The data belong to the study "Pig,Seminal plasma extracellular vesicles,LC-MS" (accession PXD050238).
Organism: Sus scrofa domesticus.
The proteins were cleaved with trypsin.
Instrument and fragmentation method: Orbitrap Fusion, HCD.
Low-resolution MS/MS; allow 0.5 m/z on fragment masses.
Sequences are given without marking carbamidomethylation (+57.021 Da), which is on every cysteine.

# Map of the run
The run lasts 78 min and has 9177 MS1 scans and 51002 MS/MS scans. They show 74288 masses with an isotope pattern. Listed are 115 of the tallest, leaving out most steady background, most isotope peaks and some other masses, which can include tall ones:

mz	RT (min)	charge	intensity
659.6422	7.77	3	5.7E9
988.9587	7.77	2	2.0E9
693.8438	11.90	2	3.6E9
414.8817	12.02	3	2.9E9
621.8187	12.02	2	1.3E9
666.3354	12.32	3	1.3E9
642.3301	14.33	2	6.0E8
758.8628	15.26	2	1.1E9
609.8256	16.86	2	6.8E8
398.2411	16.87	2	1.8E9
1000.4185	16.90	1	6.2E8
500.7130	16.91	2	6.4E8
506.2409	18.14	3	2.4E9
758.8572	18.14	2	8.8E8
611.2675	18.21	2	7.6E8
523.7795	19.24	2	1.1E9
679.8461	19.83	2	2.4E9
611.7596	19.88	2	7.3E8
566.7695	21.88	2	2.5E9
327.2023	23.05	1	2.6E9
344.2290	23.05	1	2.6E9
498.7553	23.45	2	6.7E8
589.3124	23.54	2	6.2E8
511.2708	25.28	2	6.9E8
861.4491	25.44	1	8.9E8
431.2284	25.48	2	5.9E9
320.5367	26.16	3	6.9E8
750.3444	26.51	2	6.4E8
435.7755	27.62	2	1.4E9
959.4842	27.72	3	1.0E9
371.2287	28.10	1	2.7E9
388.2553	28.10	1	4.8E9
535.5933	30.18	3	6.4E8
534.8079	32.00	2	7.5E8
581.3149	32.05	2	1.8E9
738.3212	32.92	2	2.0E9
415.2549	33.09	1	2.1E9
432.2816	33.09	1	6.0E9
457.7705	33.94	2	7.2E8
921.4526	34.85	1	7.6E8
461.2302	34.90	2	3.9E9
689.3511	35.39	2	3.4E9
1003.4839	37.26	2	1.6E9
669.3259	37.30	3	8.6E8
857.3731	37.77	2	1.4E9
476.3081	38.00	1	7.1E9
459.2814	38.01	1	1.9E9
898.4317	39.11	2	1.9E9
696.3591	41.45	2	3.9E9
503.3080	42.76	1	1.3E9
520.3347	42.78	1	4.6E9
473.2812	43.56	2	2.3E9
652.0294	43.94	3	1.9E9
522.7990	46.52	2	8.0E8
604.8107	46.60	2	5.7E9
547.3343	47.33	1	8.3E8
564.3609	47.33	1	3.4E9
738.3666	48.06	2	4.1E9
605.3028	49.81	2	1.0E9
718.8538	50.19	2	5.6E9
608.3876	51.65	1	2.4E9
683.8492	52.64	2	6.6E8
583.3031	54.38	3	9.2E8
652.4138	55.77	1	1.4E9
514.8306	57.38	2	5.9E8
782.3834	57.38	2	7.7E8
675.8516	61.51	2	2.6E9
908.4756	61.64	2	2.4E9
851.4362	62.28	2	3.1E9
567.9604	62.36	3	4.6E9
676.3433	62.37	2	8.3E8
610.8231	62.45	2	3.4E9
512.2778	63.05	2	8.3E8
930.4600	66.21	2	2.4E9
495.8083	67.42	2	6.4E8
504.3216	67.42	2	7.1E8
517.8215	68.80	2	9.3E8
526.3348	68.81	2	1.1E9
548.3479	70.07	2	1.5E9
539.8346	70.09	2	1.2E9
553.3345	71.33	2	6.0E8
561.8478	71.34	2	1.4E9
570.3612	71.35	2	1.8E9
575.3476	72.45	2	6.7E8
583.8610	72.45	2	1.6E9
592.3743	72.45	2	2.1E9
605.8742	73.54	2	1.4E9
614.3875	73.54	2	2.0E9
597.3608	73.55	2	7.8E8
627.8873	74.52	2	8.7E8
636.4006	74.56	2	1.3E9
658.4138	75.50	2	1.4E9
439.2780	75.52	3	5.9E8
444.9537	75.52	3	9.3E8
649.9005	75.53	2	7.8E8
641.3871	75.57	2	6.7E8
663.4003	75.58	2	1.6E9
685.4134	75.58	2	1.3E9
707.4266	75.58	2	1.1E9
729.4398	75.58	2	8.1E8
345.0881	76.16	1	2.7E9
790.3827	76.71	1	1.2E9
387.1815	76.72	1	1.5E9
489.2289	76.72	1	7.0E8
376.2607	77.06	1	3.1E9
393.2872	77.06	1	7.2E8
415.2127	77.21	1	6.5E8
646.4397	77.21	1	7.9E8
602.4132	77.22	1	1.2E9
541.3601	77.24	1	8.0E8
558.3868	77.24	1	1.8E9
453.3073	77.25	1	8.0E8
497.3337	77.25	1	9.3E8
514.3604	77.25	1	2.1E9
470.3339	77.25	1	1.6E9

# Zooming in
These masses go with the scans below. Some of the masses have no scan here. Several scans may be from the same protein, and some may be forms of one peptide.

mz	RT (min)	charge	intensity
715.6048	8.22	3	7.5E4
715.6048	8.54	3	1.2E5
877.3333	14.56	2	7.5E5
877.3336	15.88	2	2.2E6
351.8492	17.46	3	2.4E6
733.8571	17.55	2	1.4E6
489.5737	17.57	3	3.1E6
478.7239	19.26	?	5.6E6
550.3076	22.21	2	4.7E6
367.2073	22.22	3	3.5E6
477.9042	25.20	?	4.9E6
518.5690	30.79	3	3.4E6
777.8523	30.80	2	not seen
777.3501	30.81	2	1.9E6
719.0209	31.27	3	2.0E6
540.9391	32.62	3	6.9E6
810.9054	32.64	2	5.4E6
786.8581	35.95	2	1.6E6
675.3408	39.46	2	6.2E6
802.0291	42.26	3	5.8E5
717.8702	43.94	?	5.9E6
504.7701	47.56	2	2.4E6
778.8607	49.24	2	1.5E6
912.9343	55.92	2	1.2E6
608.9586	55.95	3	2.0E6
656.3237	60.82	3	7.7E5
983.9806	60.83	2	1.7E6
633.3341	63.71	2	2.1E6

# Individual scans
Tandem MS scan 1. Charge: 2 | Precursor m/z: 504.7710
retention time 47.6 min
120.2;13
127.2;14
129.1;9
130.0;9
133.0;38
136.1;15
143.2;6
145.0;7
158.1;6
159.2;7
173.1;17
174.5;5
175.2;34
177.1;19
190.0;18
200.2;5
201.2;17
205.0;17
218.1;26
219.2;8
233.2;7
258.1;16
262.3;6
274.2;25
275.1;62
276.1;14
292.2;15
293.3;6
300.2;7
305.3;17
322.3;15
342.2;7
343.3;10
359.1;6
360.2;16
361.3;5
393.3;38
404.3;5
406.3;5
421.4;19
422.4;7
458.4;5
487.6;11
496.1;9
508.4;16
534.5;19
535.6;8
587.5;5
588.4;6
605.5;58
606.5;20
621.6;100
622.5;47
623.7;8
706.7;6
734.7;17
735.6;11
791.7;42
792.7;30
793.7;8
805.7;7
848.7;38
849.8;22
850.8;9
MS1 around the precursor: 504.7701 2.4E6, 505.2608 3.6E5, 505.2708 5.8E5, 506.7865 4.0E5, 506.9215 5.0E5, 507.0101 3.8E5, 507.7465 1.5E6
Interpretation: GCGKAFIQK (0.75)
Source protein: Zinc finger protein 260 (ZNF260, A0A8D1SF02), if the peptide is right
Peak annotations:
621.6	b6
275.1	b3 or y2
622.5	b6 isotope
791.7	y7
218.1	b2
734.7	y6
120.2	imm F
496.1	precursor-H2O++
588.4	y5-H2O
200.2	b2-H2O

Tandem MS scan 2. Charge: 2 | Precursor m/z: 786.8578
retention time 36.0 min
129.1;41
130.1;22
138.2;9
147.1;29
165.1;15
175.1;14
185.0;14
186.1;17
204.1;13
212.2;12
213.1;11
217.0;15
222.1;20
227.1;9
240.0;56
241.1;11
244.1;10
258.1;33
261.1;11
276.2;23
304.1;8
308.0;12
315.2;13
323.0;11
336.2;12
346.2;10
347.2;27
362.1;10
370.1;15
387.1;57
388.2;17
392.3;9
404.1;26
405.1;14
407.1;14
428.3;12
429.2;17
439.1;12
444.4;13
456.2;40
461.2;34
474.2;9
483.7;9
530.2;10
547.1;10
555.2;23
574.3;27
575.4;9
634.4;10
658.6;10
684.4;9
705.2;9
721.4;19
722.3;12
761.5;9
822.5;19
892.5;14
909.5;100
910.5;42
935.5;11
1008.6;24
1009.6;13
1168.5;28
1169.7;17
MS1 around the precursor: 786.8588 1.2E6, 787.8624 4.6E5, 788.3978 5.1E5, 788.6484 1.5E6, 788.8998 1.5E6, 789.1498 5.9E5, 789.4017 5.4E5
Interpretation: EQM(ox)CVSTFLNAEK (0.99)
Source protein: Disintegrin and metalloproteinase domain-containing protein 5-like (A0A5G2QTR7)
Peak annotations:
909.5	y8
387.1	b3-H2O
240.0	b2-H2O
910.5	y8 isotope
129.1	y1-H2O
461.2	y4
258.1	b2
147.1	y1
1168.5	y10
347.2	y3
574.3	y5
1008.6	y9
276.2	y2
721.4	y6
822.5	y7
388.2	b3-H2O isotope
1169.7	y10 isotope
405.1	b3
892.5	y8-NH3
1009.6	y9 isotope
547.1	b4-H2O
575.4	y5 isotope

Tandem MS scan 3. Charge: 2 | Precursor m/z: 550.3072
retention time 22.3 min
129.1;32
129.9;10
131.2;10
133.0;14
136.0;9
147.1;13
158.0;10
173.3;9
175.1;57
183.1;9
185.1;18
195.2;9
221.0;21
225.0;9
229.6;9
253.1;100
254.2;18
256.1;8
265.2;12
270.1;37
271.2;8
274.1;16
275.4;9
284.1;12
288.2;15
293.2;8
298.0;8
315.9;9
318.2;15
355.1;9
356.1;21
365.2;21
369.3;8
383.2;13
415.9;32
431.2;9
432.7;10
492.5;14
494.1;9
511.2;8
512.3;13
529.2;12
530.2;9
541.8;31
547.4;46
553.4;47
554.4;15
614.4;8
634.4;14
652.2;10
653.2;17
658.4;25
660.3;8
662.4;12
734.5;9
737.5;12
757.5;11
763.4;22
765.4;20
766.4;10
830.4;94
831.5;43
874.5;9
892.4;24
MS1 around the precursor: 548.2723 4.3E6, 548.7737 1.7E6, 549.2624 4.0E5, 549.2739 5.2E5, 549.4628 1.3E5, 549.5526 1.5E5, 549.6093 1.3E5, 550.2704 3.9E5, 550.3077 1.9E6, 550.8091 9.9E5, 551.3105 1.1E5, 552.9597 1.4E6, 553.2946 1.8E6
Interpretation: IRPAN(deam)VICR (0.99)
Source protein: Disintegrin and metalloproteinase domain-containing protein 5-like (A0A5G2QTR7)
Peak annotations:
253.1	b2-NH3
830.4	y7
175.1	y1
553.4	b5
547.4	y4
831.5	y7 isotope
270.1	b2
415.9	y7++
541.8	precursor-H2O++
765.4	b7
554.4	b5 isotope
634.4	b6-H2O
662.4	y5
652.2	b6
766.4	b7 isotope
431.2	y3-NH3

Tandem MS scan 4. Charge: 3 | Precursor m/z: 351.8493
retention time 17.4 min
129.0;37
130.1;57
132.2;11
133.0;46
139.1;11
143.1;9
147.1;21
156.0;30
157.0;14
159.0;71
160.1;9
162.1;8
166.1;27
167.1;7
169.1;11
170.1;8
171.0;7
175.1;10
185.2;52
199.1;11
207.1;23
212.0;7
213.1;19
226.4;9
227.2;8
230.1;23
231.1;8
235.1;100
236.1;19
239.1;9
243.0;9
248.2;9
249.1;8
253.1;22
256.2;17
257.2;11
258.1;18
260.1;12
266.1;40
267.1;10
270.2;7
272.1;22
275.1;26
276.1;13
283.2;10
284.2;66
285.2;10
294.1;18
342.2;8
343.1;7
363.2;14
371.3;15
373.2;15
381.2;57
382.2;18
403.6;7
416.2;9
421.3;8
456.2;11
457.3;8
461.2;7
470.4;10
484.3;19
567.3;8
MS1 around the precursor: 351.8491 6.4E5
Interpretation: LVCNWPHK (0.99)
Source protein: Disintegrin and metalloproteinase domain-containing protein 5-like (A0A5G2QTR7)
Peak annotations:
235.1	b4-H2O++
159.0	imm W
284.2	y2
381.2	y3
185.2	a2
266.1	y2-H2O
129.0	y1-H2O
147.1	y1
213.1	b2
382.2	y3 isotope
373.2	b3
567.3	y4
421.3	y6++

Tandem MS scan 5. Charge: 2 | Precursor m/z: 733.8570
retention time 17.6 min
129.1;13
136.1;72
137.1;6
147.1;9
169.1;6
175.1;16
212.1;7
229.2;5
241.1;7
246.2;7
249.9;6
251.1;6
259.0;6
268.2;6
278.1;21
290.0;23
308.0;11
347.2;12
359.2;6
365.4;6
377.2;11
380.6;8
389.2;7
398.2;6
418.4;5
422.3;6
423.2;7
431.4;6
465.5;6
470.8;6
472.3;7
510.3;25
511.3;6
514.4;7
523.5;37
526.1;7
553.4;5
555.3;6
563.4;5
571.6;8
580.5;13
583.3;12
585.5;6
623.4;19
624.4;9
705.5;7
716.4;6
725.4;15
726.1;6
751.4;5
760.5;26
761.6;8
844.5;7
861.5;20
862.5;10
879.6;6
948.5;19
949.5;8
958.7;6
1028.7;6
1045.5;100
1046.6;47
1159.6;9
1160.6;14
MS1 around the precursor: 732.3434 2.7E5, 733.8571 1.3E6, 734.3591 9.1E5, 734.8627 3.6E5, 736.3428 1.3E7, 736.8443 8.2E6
Interpretation: GSYNPSTHIYTAR (0.99)
Source protein: Beta-hexosaminidase (A0A4X1TFS8)
Peak annotations:
1045.5	y9
136.1	imm Y
1046.6	y9 isotope
523.5	y9++
760.5	y6
510.3	y4
290.0	b3-H2O
861.5	y7
623.4	y5
948.5	y8
175.1	y1
580.5	y10++
347.2	y3
308.0	b3
862.5	y7 isotope
624.4	y5 isotope
1159.6	y10
761.6	y6 isotope
949.5	y8 isotope
246.2	y2
705.5	y12++
511.3	y4 isotope
431.4	y7++
229.2	y2-NH3

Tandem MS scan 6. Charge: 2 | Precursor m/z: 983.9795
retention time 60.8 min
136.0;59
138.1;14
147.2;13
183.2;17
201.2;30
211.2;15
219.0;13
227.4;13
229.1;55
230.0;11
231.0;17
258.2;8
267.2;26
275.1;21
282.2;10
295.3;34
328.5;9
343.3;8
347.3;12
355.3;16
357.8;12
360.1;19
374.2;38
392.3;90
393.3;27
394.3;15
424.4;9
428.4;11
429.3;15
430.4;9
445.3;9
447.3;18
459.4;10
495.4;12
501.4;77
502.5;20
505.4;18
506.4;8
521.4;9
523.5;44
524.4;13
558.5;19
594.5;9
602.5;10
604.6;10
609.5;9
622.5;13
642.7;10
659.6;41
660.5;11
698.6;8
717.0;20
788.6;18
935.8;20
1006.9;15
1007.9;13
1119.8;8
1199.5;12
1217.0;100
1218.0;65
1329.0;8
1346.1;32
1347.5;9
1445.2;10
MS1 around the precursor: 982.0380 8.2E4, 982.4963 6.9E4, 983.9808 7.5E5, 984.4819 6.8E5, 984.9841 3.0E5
Interpretation: EVYMVEPLAFEGTPEQK (0.99)
Source protein: Beta-hexosaminidase (A0A4X1TFS8)
Peak annotations:
1217.0	y11
392.3	b3
501.4	y4
1218.0	y11 isotope
136.0	imm Y
229.1	b2
523.5	b4
659.6	y6
374.2	b3-H2O
1346.1	y12
201.2	a2
393.3	b3 isotope
935.8	y8
502.5	y4 isotope
505.4	b4-H2O
788.6	y7
1006.9	y9
211.2	b2-H2O
622.5	b5
147.2	y1
524.4	b4 isotope
495.4	a4
660.5	y6 isotope
602.5	y5
604.6	b5-H2O
594.5	a5
506.4	b4-H2O isotope
1119.8	y10

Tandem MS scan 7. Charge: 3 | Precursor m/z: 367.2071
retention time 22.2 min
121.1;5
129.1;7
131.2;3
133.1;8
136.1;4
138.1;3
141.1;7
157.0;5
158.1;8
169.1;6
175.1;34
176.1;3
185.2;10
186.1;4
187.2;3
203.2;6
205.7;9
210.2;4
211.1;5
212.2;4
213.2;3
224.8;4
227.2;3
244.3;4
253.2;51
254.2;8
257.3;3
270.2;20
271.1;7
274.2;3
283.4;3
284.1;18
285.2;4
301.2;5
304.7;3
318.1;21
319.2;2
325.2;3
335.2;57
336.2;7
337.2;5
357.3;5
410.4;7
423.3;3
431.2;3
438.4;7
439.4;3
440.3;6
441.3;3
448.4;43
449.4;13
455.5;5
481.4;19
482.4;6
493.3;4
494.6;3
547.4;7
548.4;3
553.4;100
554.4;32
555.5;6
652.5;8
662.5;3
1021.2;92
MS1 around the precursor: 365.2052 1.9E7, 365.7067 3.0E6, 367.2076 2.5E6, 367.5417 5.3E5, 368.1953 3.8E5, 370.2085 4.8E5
Same neutral mass as scan 3, at another charge and at about the same time. Recurring here: scan 3's b2, b5, b6, y1, y4 and y5.
Interpretation: IRPAN(deam)VICR (0.95)
Source protein: Disintegrin and metalloproteinase domain-containing protein 5-like (A0A5G2QTR7)
Peak annotations:
553.4	b5
335.2	y2
253.2	b2-NH3
448.4	y3
175.1	y1
554.4	b5 isotope
318.1	y2-NH3 or b6-H2O++
270.2	b2
449.4	y3 isotope
652.5	b6
438.4	b4
547.4	y4
439.4	b4 isotope
662.5	y5
548.4	y4 isotope

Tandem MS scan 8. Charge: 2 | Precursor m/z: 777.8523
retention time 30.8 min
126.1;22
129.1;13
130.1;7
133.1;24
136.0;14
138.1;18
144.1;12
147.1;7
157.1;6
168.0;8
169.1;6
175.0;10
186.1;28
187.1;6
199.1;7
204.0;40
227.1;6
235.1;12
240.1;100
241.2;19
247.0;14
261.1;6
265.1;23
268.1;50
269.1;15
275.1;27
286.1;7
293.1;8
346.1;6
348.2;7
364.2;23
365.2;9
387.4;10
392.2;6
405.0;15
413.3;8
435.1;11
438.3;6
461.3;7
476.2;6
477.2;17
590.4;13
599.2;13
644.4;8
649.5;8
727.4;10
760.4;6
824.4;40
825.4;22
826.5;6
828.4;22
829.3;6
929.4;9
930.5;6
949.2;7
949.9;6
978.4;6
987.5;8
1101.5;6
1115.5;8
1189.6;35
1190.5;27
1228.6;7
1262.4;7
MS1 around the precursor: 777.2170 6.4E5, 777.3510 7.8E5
Interpretation: EYCNYPHLLCGK selected as M+1 (0.99)
Source protein: Disintegrin and metalloproteinase domain-containing protein 5-like (A0A5G2QTR7)
Peak annotations:
204.0	y2
824.4	y7
186.1	y2-H2O
275.1	b2-H2O
1190.5	b9
265.1	a2
364.2	y3
825.4	y7 isotope
477.2	y4
136.0	imm Y
590.4	y5
129.1	y1-H2O
435.1	b3-H2O
727.4	y6
987.5	y8
293.1	b2
147.1	y1
1101.5	y9
346.1	y3-H2O

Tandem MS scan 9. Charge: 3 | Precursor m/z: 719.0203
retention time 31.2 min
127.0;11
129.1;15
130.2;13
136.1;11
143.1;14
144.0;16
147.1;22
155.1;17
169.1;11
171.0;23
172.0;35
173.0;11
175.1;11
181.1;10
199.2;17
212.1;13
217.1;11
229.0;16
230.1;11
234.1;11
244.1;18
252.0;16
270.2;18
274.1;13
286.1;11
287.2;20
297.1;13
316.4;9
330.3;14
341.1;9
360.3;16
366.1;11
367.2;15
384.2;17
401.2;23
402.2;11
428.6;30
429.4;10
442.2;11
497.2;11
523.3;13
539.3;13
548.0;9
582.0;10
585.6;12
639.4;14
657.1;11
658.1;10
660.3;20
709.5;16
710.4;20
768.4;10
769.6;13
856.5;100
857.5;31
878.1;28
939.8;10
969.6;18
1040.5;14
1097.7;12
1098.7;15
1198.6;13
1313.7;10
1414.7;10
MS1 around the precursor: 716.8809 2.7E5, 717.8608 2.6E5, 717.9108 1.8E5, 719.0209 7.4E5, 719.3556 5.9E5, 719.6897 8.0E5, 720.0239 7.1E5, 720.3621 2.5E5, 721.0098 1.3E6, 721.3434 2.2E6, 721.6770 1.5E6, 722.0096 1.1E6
Interpretation: NGGGDPTAATDTGALPVHYAAAK (0.99)
Source protein: Espin (A0A8D0TQE7)
Peak annotations:
856.5	y8
172.0	b2
857.5	y8 isotope
428.6	y8++
878.1	y18++
401.2	b5
147.1	y1
660.3	y6
969.6	y9
155.1	b2-NH3
360.3	y4
229.0	b3
129.1	y1-H2O
1040.5	y10
523.3	y5
1198.6	y12
1097.7	y11
286.1	b4
136.1	imm Y
1414.7	y14
1313.7	y13

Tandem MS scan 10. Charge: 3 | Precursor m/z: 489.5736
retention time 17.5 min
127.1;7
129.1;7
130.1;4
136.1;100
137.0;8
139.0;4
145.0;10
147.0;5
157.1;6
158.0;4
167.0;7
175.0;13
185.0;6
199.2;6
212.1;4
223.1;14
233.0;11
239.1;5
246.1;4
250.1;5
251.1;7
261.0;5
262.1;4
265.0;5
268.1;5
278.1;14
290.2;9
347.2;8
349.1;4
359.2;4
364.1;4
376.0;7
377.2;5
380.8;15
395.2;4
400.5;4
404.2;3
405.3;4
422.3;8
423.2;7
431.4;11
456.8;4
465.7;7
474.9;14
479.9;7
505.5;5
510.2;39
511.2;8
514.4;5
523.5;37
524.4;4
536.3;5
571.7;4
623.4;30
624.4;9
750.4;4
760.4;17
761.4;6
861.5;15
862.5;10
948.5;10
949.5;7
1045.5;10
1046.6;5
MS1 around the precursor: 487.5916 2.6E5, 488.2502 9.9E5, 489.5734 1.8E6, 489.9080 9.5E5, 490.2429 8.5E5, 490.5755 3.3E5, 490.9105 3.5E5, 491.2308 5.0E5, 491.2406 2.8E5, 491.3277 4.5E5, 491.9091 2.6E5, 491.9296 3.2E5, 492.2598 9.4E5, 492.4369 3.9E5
The same neutral mass as scan 5, at another charge and at about the same time. The peaks in common include scan 5's y4, y5, y6, y7, y7++, y8, y9 and y9++.
Interpretation: GSYNPSTHIYTAR (0.99)
Source protein: Beta-hexosaminidase (A0A4X1TFS8)
Peak annotations:
136.1	imm Y
510.2	y4
523.5	y9++
623.4	y5
760.4	y6
380.8	y6++
861.5	y7
474.9	y8++
175.0	y1
431.4	y7++
1045.5	y9
948.5	y8
862.5	y7 isotope
145.0	b2
624.4	y5 isotope
290.2	b3-H2O
347.2	y3
511.2	y4 isotope
422.3	b4 or y7-H2O++
949.5	y8 isotope
127.1	b2-H2O
761.4	y6 isotope
1046.6	y9 isotope
246.1	y2
404.2	b4-H2O

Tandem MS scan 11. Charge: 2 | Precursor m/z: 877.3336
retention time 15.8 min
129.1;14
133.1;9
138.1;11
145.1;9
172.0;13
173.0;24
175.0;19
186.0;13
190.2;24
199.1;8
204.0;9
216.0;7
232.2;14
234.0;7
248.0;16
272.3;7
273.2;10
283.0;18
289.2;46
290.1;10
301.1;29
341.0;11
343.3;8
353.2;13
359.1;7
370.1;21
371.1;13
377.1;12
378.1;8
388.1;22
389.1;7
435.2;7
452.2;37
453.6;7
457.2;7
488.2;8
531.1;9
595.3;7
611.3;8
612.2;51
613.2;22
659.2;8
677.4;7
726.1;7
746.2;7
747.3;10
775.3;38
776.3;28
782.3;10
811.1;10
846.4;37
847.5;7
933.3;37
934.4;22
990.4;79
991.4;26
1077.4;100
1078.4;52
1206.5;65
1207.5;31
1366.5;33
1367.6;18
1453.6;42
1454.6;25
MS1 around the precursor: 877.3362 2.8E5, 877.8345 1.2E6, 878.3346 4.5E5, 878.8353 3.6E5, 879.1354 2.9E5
Interpretation: N(deam)GQSCESGSAYCYGGR (0.90)
Source protein: Disintegrin and metalloproteinase domain-containing protein 5-like (A0A5G2QTR7)
Peak annotations:
1077.4	y10
990.4	y9
1206.5	y11
1078.4	y10 isotope
612.2	y5
289.2	y3
1453.6	y13
775.3	y6
846.4	y7
933.3	y8
452.2	y4
1366.5	y12
1207.5	y11 isotope
301.1	b3
991.4	y9 isotope
1454.6	y13 isotope
173.0	b2
388.1	b4
613.2	y5 isotope
934.4	y8 isotope
370.1	b4-H2O
175.0	y1
283.0	b3-H2O
1367.6	y12 isotope
232.2	y2
782.3	y14-H2O++
273.2	a3
747.3	b7-NH3
145.1	a2
531.1	b5-NH3
659.2	b6-H2O
389.1	b4 isotope
677.4	b6
435.2	y4-NH3
746.2	b7-H2O
847.5	y7 isotope

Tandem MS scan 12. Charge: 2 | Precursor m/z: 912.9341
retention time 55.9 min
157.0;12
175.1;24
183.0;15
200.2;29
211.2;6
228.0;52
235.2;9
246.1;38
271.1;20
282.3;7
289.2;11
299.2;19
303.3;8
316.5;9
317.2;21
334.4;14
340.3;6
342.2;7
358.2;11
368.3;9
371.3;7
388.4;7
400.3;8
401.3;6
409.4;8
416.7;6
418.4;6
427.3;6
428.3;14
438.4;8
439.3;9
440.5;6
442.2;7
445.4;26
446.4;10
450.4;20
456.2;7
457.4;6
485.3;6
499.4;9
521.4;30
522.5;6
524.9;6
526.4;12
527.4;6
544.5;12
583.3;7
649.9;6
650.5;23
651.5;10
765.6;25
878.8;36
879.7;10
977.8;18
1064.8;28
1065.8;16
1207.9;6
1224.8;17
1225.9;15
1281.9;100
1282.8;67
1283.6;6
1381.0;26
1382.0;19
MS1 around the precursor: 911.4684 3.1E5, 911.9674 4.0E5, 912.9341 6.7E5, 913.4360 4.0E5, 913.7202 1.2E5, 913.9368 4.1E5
Interpretation: SSAAQVGCSVLDEAFQR (0.99)
Source protein: Beta-hexosaminidase (A0A4X1TFS8)
Peak annotations:
1281.9	y11
1282.8	y11 isotope
246.1	b3
878.8	y7
521.4	y4
1064.8	y9
445.4	b5
1381.0	y12
765.6	y6
175.1	b2 or y1
650.5	y5
317.2	b4
450.4	y3
299.2	b4-H2O
1382.0	y12 isotope
977.8	y8
1224.8	y10
1065.8	y9 isotope
1225.9	y10 isotope
428.3	b5-NH3
544.5	b6
526.4	b6-H2O
879.7	y7 isotope
651.5	y5 isotope
446.4	b5 isotope
303.3	y2
583.3	b7-H2O
522.5	y4 isotope
1207.9	y10-NH3
427.3	b5-H2O

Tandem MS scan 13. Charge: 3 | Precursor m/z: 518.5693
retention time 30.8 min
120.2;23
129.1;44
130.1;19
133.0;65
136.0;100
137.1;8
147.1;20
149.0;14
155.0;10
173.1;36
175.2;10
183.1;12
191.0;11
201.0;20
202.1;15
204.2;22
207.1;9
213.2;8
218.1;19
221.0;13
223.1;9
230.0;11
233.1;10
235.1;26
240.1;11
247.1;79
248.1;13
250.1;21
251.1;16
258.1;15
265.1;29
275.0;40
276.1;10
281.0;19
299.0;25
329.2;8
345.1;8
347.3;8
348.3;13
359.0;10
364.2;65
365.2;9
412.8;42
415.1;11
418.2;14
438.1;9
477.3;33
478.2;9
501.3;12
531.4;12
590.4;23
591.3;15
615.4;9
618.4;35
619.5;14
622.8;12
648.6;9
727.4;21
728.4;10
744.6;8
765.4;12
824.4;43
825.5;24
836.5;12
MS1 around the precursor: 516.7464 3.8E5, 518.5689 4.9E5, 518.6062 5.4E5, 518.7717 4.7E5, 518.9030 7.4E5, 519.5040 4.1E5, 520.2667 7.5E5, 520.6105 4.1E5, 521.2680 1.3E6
Interpretation: EYCNYPHLLCGK (0.99)
Source protein: Disintegrin and metalloproteinase domain-containing protein 5-like (A0A5G2QTR7)
Peak annotations:
136.0	imm Y
364.2	y3
129.1	y1-H2O
824.4	y7
412.8	y7++
477.3	y4
265.1	a2
825.5	y7 isotope
590.4	y5
204.2	y2
727.4	y6
147.1	y1
728.4	y6 isotope
365.2	y3 isotope
478.2	y4 isotope

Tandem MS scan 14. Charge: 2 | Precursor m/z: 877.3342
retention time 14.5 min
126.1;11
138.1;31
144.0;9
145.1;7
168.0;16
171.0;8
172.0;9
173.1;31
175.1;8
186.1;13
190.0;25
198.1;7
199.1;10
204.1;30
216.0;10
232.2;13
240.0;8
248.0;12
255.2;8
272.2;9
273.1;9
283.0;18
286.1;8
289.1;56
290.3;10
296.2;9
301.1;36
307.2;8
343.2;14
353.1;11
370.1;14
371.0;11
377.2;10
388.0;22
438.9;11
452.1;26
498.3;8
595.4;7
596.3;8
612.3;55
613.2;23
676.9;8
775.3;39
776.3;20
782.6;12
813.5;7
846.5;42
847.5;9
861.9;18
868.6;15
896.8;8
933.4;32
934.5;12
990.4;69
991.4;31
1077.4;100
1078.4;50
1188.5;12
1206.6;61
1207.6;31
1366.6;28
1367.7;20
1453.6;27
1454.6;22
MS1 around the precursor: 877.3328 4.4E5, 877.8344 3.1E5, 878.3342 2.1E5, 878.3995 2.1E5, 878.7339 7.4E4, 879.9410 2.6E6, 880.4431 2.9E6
Same precursor as scan 11. Recurring here: that scan's y6, y7, y8, y9, y10, y11, y12 and y13.
Interpretation: N(deam)GQSCESGSAYCYGGR (0.95)
Source protein: Disintegrin and metalloproteinase domain-containing protein 5-like (A0A5G2QTR7)
Peak annotations:
1077.4	y10
990.4	y9
1206.6	y11
289.1	y3
612.3	y5
1078.4	y10 isotope
846.5	y7
775.3	y6
301.1	b3
933.4	y8
173.1	b2
1207.6	y11 isotope
991.4	y9 isotope
1366.6	y12
1453.6	y13
452.1	y4
613.2	y5 isotope
1454.6	y13 isotope
388.0	b4
776.3	y6 isotope
1367.7	y12 isotope
283.0	b3-H2O
868.6	precursor-H2O++
370.1	b4-H2O
232.2	y2
934.5	y8 isotope
1188.5	y11-H2O
273.1	a3
847.5	y7 isotope
272.2	y3-NH3
175.1	y1

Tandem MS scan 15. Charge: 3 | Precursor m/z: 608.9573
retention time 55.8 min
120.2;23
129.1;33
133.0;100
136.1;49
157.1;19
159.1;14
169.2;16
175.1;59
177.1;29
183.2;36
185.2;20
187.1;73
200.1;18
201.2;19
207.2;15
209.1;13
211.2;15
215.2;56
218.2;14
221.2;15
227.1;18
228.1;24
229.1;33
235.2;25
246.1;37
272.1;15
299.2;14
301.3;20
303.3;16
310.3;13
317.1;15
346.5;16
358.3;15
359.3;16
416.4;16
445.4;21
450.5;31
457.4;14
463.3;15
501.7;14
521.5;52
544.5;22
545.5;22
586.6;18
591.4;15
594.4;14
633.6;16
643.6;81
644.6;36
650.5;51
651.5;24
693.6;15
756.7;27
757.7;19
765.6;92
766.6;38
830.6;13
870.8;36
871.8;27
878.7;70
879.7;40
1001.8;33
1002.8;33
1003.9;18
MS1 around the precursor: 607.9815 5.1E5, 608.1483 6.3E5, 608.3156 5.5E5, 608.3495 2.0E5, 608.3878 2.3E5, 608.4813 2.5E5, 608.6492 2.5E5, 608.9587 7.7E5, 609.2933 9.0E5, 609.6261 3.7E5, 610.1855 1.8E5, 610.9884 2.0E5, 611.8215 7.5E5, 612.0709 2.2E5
Same neutral mass as scan 12, in a different charge state and at about the same time. The peaks in common include scan 12's b5, b6, y2, y3, y4, y5, y6 and y7.
Interpretation: SSAAQVGCSVLDEAFQR (0.99)
Source protein: Beta-hexosaminidase (A0A4X1TFS8)
Peak annotations:
765.6	y6
878.7	y7
175.1	y1 or b2
521.5	y4
650.5	y5
879.7	y7 isotope
766.6	y6 isotope
246.1	b3
450.5	y3
651.5	y5 isotope
120.2	imm F
544.5	b6
445.4	b5
303.3	y2
218.2	a3

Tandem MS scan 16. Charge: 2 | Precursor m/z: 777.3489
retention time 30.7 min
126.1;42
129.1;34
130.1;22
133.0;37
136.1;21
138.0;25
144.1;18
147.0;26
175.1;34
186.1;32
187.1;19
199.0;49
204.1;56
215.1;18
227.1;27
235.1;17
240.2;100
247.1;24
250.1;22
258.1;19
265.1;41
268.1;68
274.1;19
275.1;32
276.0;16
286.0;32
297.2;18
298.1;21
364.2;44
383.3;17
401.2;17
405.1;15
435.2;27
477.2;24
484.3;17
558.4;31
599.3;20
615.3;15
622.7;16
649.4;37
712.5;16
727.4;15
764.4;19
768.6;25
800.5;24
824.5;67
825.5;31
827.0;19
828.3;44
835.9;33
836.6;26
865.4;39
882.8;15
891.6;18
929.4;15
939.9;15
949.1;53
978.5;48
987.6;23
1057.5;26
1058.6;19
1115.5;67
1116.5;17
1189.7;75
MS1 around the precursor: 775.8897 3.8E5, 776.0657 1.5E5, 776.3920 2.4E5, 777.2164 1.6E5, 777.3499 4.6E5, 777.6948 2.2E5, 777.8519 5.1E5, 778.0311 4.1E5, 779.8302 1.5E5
The same neutral mass as scan 13, at another charge and at about the same time. Shared peaks include that scan's y1, y2, y3, y4, y6 and y7.
Interpretation: EYCNYPHLLCGK (0.99)
Source protein: Disintegrin and metalloproteinase domain-containing protein 5-like (A0A5G2QTR7)
Peak annotations:
824.5	y7
204.1	y2
364.2	y3
265.1	a2
129.1	y1-H2O
186.1	y2-H2O
275.1	b2-H2O
825.5	y7 isotope
435.2	b3-H2O
147.0	y1
768.6	precursor-H2O++
477.2	y4
987.6	y8
136.1	imm Y
727.4	y6

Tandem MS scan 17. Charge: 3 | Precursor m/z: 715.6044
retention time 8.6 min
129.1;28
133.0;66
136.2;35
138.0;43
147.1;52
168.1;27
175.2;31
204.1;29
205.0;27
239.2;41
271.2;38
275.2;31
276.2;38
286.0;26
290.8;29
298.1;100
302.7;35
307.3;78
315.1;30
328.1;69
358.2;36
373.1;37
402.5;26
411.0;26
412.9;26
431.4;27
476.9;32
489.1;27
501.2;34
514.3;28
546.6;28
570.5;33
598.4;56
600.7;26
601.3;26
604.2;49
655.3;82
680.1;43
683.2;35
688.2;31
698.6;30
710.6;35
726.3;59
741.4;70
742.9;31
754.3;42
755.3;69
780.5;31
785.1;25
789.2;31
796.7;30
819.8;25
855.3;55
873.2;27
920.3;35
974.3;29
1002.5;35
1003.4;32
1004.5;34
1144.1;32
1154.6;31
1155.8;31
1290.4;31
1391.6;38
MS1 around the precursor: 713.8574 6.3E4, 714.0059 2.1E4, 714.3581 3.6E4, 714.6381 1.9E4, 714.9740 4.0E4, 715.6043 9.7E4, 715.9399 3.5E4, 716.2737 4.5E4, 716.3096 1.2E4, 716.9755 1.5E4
Interpretation: HCNAN(deam)GVCNN(deam)FNHCHCK (0.50); or HCN(deam)ANGVCNN(deam)FNHCHCK (0.25); or HCNAN(deam)GVCN(deam)NFNHCHCK (0.10); or HCN(deam)ANGVCN(deam)NFNHCHCK (0.05)
Too few site-determining ions to place the modification firmly.
Source protein: Disintegrin and metalloproteinase domain-containing protein 5-like (A0A5G2QTR7)
Peak annotations for the first candidate:
298.1	b2
655.3	b6
307.3	y2
741.4	y5
328.1	b6++
855.3	y6
147.1	y1
604.2	y4
754.3	b7
1391.6	y10
920.3	b15++
1002.5	y7
1004.5	y16++
1290.4	b11
290.8	b5-H2O++
129.1	y1-H2O

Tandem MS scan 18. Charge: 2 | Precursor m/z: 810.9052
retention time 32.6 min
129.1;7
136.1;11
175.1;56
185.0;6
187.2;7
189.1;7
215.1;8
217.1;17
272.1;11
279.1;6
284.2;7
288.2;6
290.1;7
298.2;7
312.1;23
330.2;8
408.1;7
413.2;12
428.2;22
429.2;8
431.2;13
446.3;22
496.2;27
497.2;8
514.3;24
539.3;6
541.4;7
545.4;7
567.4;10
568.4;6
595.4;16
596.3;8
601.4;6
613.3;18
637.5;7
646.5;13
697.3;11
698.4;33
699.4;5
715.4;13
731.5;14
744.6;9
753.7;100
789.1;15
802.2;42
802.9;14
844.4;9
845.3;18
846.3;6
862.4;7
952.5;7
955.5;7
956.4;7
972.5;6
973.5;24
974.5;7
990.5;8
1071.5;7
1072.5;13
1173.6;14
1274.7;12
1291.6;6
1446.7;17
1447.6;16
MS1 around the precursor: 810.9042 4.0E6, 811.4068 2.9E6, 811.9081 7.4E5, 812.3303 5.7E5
Interpretation: DTITTVQFPGDRDR (0.99)
Source protein: Disintegrin and metalloproteinase domain-containing protein 5-like (A0A5G2QTR7)
Peak annotations:
753.7	y13++
175.1	y1
802.2	precursor-H2O++
698.4	y6-NH3
496.2	y8++
514.3	b5-H2O
973.5	y8-NH3
312.1	b3-H2O
446.3	y3
428.2	y3-H2O
845.3	y7-NH3
613.3	b6-H2O
217.1	b2
1446.7	b13
1447.6	b13 isotope
1173.6	y10-NH3
1072.5	y9-NH3
646.5	y11++
715.4	y6
431.2	b4
413.2	b4-H2O
1274.7	y11-NH3
272.1	y2-H2O
697.3	y6-H2O
844.4	y7-H2O
744.6	y13-H2O++
990.5	y8
330.2	b3
862.4	y7
290.1	y2
974.5	y8-NH3 isotope
545.4	y9++
189.1	a2
637.5	y11-H2O++
1071.5	y9-H2O
846.3	y7-NH3 isotope
972.5	y8-H2O
601.4	y5-NH3
1291.6	y11
699.4	y6-NH3 isotope

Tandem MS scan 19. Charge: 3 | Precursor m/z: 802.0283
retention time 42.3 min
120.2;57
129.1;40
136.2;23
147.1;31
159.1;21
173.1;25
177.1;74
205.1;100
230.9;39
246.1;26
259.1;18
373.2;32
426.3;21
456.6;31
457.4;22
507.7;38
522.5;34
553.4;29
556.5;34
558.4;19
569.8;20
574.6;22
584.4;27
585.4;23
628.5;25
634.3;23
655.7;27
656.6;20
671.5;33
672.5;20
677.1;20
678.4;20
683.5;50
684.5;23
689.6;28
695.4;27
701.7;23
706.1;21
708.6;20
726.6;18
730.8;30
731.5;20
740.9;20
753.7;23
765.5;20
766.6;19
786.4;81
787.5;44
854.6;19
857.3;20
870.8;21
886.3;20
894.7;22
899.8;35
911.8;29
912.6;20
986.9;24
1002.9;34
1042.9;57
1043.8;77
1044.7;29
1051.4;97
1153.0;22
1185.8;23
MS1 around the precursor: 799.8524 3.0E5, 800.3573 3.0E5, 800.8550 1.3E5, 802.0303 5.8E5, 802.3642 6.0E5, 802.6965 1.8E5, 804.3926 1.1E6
Interpretation: GFVPPDCNVGNGFGSIDDGHQSK (0.99)
Source protein: Disintegrin and metalloproteinase domain-containing protein 5-like (A0A5G2QTR7)
Peak annotations:
205.1	b2
1051.4	y20++
786.4	y7
1043.8	y10 or b10
177.1	a2
120.2	imm F
787.5	y7 isotope
899.8	y8
522.5	y10++ or b10++
556.5	y5
1002.9	y19++
671.5	y6
147.1	y1
753.7	b15++

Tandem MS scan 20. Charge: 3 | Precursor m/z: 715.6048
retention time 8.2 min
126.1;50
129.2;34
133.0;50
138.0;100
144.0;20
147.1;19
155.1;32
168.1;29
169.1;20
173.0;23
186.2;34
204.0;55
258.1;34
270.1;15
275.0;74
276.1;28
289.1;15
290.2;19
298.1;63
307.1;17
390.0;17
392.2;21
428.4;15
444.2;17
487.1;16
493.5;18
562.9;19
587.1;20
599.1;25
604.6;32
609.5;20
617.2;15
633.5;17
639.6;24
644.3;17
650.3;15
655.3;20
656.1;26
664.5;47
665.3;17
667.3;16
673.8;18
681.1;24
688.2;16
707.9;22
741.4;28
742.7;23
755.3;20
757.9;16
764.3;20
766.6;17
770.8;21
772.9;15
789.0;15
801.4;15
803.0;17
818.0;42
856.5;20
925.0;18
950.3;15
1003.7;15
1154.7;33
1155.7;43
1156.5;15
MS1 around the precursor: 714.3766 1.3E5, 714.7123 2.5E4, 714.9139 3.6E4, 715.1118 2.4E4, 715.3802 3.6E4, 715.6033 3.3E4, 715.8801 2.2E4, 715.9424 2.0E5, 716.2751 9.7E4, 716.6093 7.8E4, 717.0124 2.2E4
Interpretation: HCN(deam)AN(deam)GVCNNFNHCHCK (0.60); or HCNAN(deam)GVCNNFN(deam)HCHCK (0.25)
Too few site-determining ions to place the modification firmly.
Source protein: Disintegrin and metalloproteinase domain-containing protein 5-like (A0A5G2QTR7)
Peak annotations for the first candidate:
298.1	b2
129.2	y1-H2O
741.4	y5
656.1	b6
599.1	b5
755.3	b7
290.2	y2-NH3
147.1	y1
307.1	y2
444.2	y3
667.3	b16+++
289.1	y2-H2O
270.1	a2
428.4	y6++

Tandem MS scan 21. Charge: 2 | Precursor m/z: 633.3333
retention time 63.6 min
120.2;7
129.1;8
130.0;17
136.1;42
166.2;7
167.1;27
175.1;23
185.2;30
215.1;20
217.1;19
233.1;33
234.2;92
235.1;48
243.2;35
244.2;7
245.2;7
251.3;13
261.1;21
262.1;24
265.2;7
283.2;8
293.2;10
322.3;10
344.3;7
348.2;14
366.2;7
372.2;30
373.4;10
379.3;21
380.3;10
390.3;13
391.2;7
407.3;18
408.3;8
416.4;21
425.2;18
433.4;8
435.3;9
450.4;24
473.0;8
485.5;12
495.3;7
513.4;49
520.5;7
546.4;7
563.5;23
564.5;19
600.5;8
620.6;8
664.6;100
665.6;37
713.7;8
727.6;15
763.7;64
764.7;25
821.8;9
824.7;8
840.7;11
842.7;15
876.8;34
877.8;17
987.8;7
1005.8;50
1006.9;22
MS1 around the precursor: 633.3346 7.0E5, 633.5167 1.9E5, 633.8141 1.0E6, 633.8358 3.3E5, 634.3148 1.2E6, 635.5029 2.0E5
Interpretation: EMELVTLAGFR (0.99)
Source protein: Beta-hexosaminidase (A0A4X1TFS8)
Peak annotations:
664.6	y6
763.7	y7
1005.8	y9
665.6	y6 isotope
243.2	b2-H2O
876.8	y8
233.1	a2
372.2	b3-H2O
764.7	y7 isotope
450.4	y4
175.1	y1
563.5	y5
1006.9	y9 isotope
379.3	y3
261.1	b2
877.8	y8 isotope
390.3	b3
322.3	y2
433.4	y4-NH3
120.2	imm F
546.4	y5-NH3
987.8	y9-H2O

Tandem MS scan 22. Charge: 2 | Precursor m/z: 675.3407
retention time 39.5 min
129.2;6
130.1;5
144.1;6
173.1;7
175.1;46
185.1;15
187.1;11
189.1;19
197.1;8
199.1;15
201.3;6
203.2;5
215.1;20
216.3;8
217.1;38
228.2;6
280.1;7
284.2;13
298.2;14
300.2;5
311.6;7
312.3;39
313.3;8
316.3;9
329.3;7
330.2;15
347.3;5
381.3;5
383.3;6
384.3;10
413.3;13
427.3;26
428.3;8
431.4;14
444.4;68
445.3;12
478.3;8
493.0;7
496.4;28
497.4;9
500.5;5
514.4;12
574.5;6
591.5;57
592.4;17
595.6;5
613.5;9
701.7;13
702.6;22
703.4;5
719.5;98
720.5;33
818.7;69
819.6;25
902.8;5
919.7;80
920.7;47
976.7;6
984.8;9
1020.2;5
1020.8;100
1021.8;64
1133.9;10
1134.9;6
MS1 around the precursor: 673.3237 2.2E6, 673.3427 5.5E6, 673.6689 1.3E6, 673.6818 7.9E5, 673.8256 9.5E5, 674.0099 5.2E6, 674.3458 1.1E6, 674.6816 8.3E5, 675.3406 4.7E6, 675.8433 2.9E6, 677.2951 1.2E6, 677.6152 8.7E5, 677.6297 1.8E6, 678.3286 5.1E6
Against scan 18, this peptide measures about 271.13 Da lighter. The peaks in common include that scan's b2, b3, b4 and y1. Shifted by that mass: that scan's y6 to 444.4 (y4 here), y7 to 591.5 (y5 here), y8 to 719.5 (y6 here), y11 to 1020.8 (y9 here).
Interpretation: DTITTVQFPGDR (0.99)
Source protein: Disintegrin and metalloproteinase domain-containing protein 5-like (A0A5G2QTR7)
Peak annotations:
1020.8	y9
719.5	y6
919.7	y8
818.7	y7
444.4	y4
1021.8	y9 isotope
591.5	y5
920.7	y8 isotope
175.1	y1
312.3	b3-H2O
217.1	b2
720.5	y6 isotope
427.3	y4-NH3
819.6	y7 isotope
702.6	y6-NH3
189.1	a2
592.4	y5 isotope
330.2	b3
199.1	b2-H2O
431.4	b4
413.3	b4-H2O
445.3	y4 isotope
514.4	b5-H2O
1133.9	y10
613.5	b6-H2O
428.3	y4-NH3 isotope
329.3	y3-H2O
574.5	y5-NH3
1134.9	y10 isotope
347.3	y3
703.4	y6-NH3 isotope

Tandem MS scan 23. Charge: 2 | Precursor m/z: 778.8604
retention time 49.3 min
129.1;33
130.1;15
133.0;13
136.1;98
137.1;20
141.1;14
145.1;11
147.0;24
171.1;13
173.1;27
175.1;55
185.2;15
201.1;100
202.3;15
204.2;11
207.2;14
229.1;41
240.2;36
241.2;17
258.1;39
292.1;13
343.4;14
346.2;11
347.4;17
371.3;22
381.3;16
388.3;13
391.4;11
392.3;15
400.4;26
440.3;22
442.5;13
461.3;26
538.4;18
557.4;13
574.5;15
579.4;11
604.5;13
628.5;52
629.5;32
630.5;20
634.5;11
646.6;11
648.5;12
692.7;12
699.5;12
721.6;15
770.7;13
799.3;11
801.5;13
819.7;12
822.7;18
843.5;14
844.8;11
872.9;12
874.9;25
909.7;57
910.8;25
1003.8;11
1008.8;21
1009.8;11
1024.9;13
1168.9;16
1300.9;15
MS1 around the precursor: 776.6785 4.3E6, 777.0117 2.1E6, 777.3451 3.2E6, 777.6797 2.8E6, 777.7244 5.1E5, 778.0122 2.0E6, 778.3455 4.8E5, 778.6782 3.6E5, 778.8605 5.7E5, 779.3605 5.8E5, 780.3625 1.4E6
Relative to scan 2, this peptide measures about 15.99 Da lighter. The peaks in common include that scan's y3, y4, y5, y6, y7, y8, y9 and y10.
Interpretation: EQMCVSTFLNAEK (0.99)
Source protein: Disintegrin and metalloproteinase domain-containing protein 5-like (A0A5G2QTR7)
Peak annotations:
909.7	y8
258.1	b2
240.2	b2-H2O
461.3	y4
910.8	y8 isotope
371.3	b3-H2O
1008.8	y9
822.7	y7
347.4	y3
1168.9	y10
721.6	y6
574.5	y5
557.4	y5-NH3
648.5	b5
1009.8	y9 isotope

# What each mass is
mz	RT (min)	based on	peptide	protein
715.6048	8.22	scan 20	HCN(deam)AN(deam)GVCNNFNHCHCK (site uncertain)	Disintegrin and metalloproteinase domain-containing protein 5-like (A0A5G2QTR7)
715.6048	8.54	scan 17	HCNAN(deam)GVCNN(deam)FNHCHCK (site uncertain)	Disintegrin and metalloproteinase domain-containing protein 5-like (A0A5G2QTR7)
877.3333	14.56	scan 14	N(deam)GQSCESGSAYCYGGR	Disintegrin and metalloproteinase domain-containing protein 5-like (A0A5G2QTR7)
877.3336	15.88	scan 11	N(deam)GQSCESGSAYCYGGR	Disintegrin and metalloproteinase domain-containing protein 5-like (A0A5G2QTR7)
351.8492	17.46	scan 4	LVCNWPHK	Disintegrin and metalloproteinase domain-containing protein 5-like (A0A5G2QTR7)
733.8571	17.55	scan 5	GSYNPSTHIYTAR	Beta-hexosaminidase (A0A4X1TFS8)
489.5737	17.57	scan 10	GSYNPSTHIYTAR	Beta-hexosaminidase (A0A4X1TFS8)
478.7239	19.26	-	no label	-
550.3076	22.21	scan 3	IRPAN(deam)VICR	Disintegrin and metalloproteinase domain-containing protein 5-like (A0A5G2QTR7)
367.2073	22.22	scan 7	IRPAN(deam)VICR	Disintegrin and metalloproteinase domain-containing protein 5-like (A0A5G2QTR7)
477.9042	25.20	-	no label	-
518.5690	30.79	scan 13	EYCNYPHLLCGK	Disintegrin and metalloproteinase domain-containing protein 5-like (A0A5G2QTR7)
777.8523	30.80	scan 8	EYCNYPHLLCGK selected as M+1	Disintegrin and metalloproteinase domain-containing protein 5-like (A0A5G2QTR7)
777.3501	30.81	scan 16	EYCNYPHLLCGK	Disintegrin and metalloproteinase domain-containing protein 5-like (A0A5G2QTR7)
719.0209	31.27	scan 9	NGGGDPTAATDTGALPVHYAAAK	Espin (A0A8D0TQE7)
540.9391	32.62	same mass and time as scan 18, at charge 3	DTITTVQFPGDRDR	Disintegrin and metalloproteinase domain-containing protein 5-like (A0A5G2QTR7)
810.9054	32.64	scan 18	DTITTVQFPGDRDR	Disintegrin and metalloproteinase domain-containing protein 5-like (A0A5G2QTR7)
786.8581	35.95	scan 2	EQM(ox)CVSTFLNAEK	Disintegrin and metalloproteinase domain-containing protein 5-like (A0A5G2QTR7)
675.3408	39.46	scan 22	DTITTVQFPGDR	Disintegrin and metalloproteinase domain-containing protein 5-like (A0A5G2QTR7)
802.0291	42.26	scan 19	GFVPPDCNVGNGFGSIDDGHQSK	Disintegrin and metalloproteinase domain-containing protein 5-like (A0A5G2QTR7)
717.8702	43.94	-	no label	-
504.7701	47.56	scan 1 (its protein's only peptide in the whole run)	GCGKAFIQK (uncertain)	ZNF260, if the peptide is right (rests on one peptide)
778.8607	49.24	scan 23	EQMCVSTFLNAEK	Disintegrin and metalloproteinase domain-containing protein 5-like (A0A5G2QTR7)
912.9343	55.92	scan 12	SSAAQVGCSVLDEAFQR	Beta-hexosaminidase (A0A4X1TFS8)
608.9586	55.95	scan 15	SSAAQVGCSVLDEAFQR	Beta-hexosaminidase (A0A4X1TFS8)
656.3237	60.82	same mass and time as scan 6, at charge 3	EVYMVEPLAFEGTPEQK	Beta-hexosaminidase (A0A4X1TFS8)
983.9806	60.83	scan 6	EVYMVEPLAFEGTPEQK	Beta-hexosaminidase (A0A4X1TFS8)
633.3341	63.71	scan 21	EMELVTLAGFR	Beta-hexosaminidase (A0A4X1TFS8)

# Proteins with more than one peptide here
- Scans 2, 3, 4, 7, 8, 11, 13, 14, 16, 17, 18, 19, 20, 22 and 23: 9 peptides of Disintegrin and metalloproteinase domain-containing protein 5-like (A0A5G2QTR7). These scans cover residues 437-445, 472-487, 527-546, 563-575, 579-592, 629-645 and 647-669 of its 764 residues.
- Scans 5, 6, 10, 12, 15 and 21: 4 peptides of Beta-hexosaminidase (A0A4X1TFS8). These scans cover residues 67-83, 241-253, 419-429 and 449-465 of its 545 residues.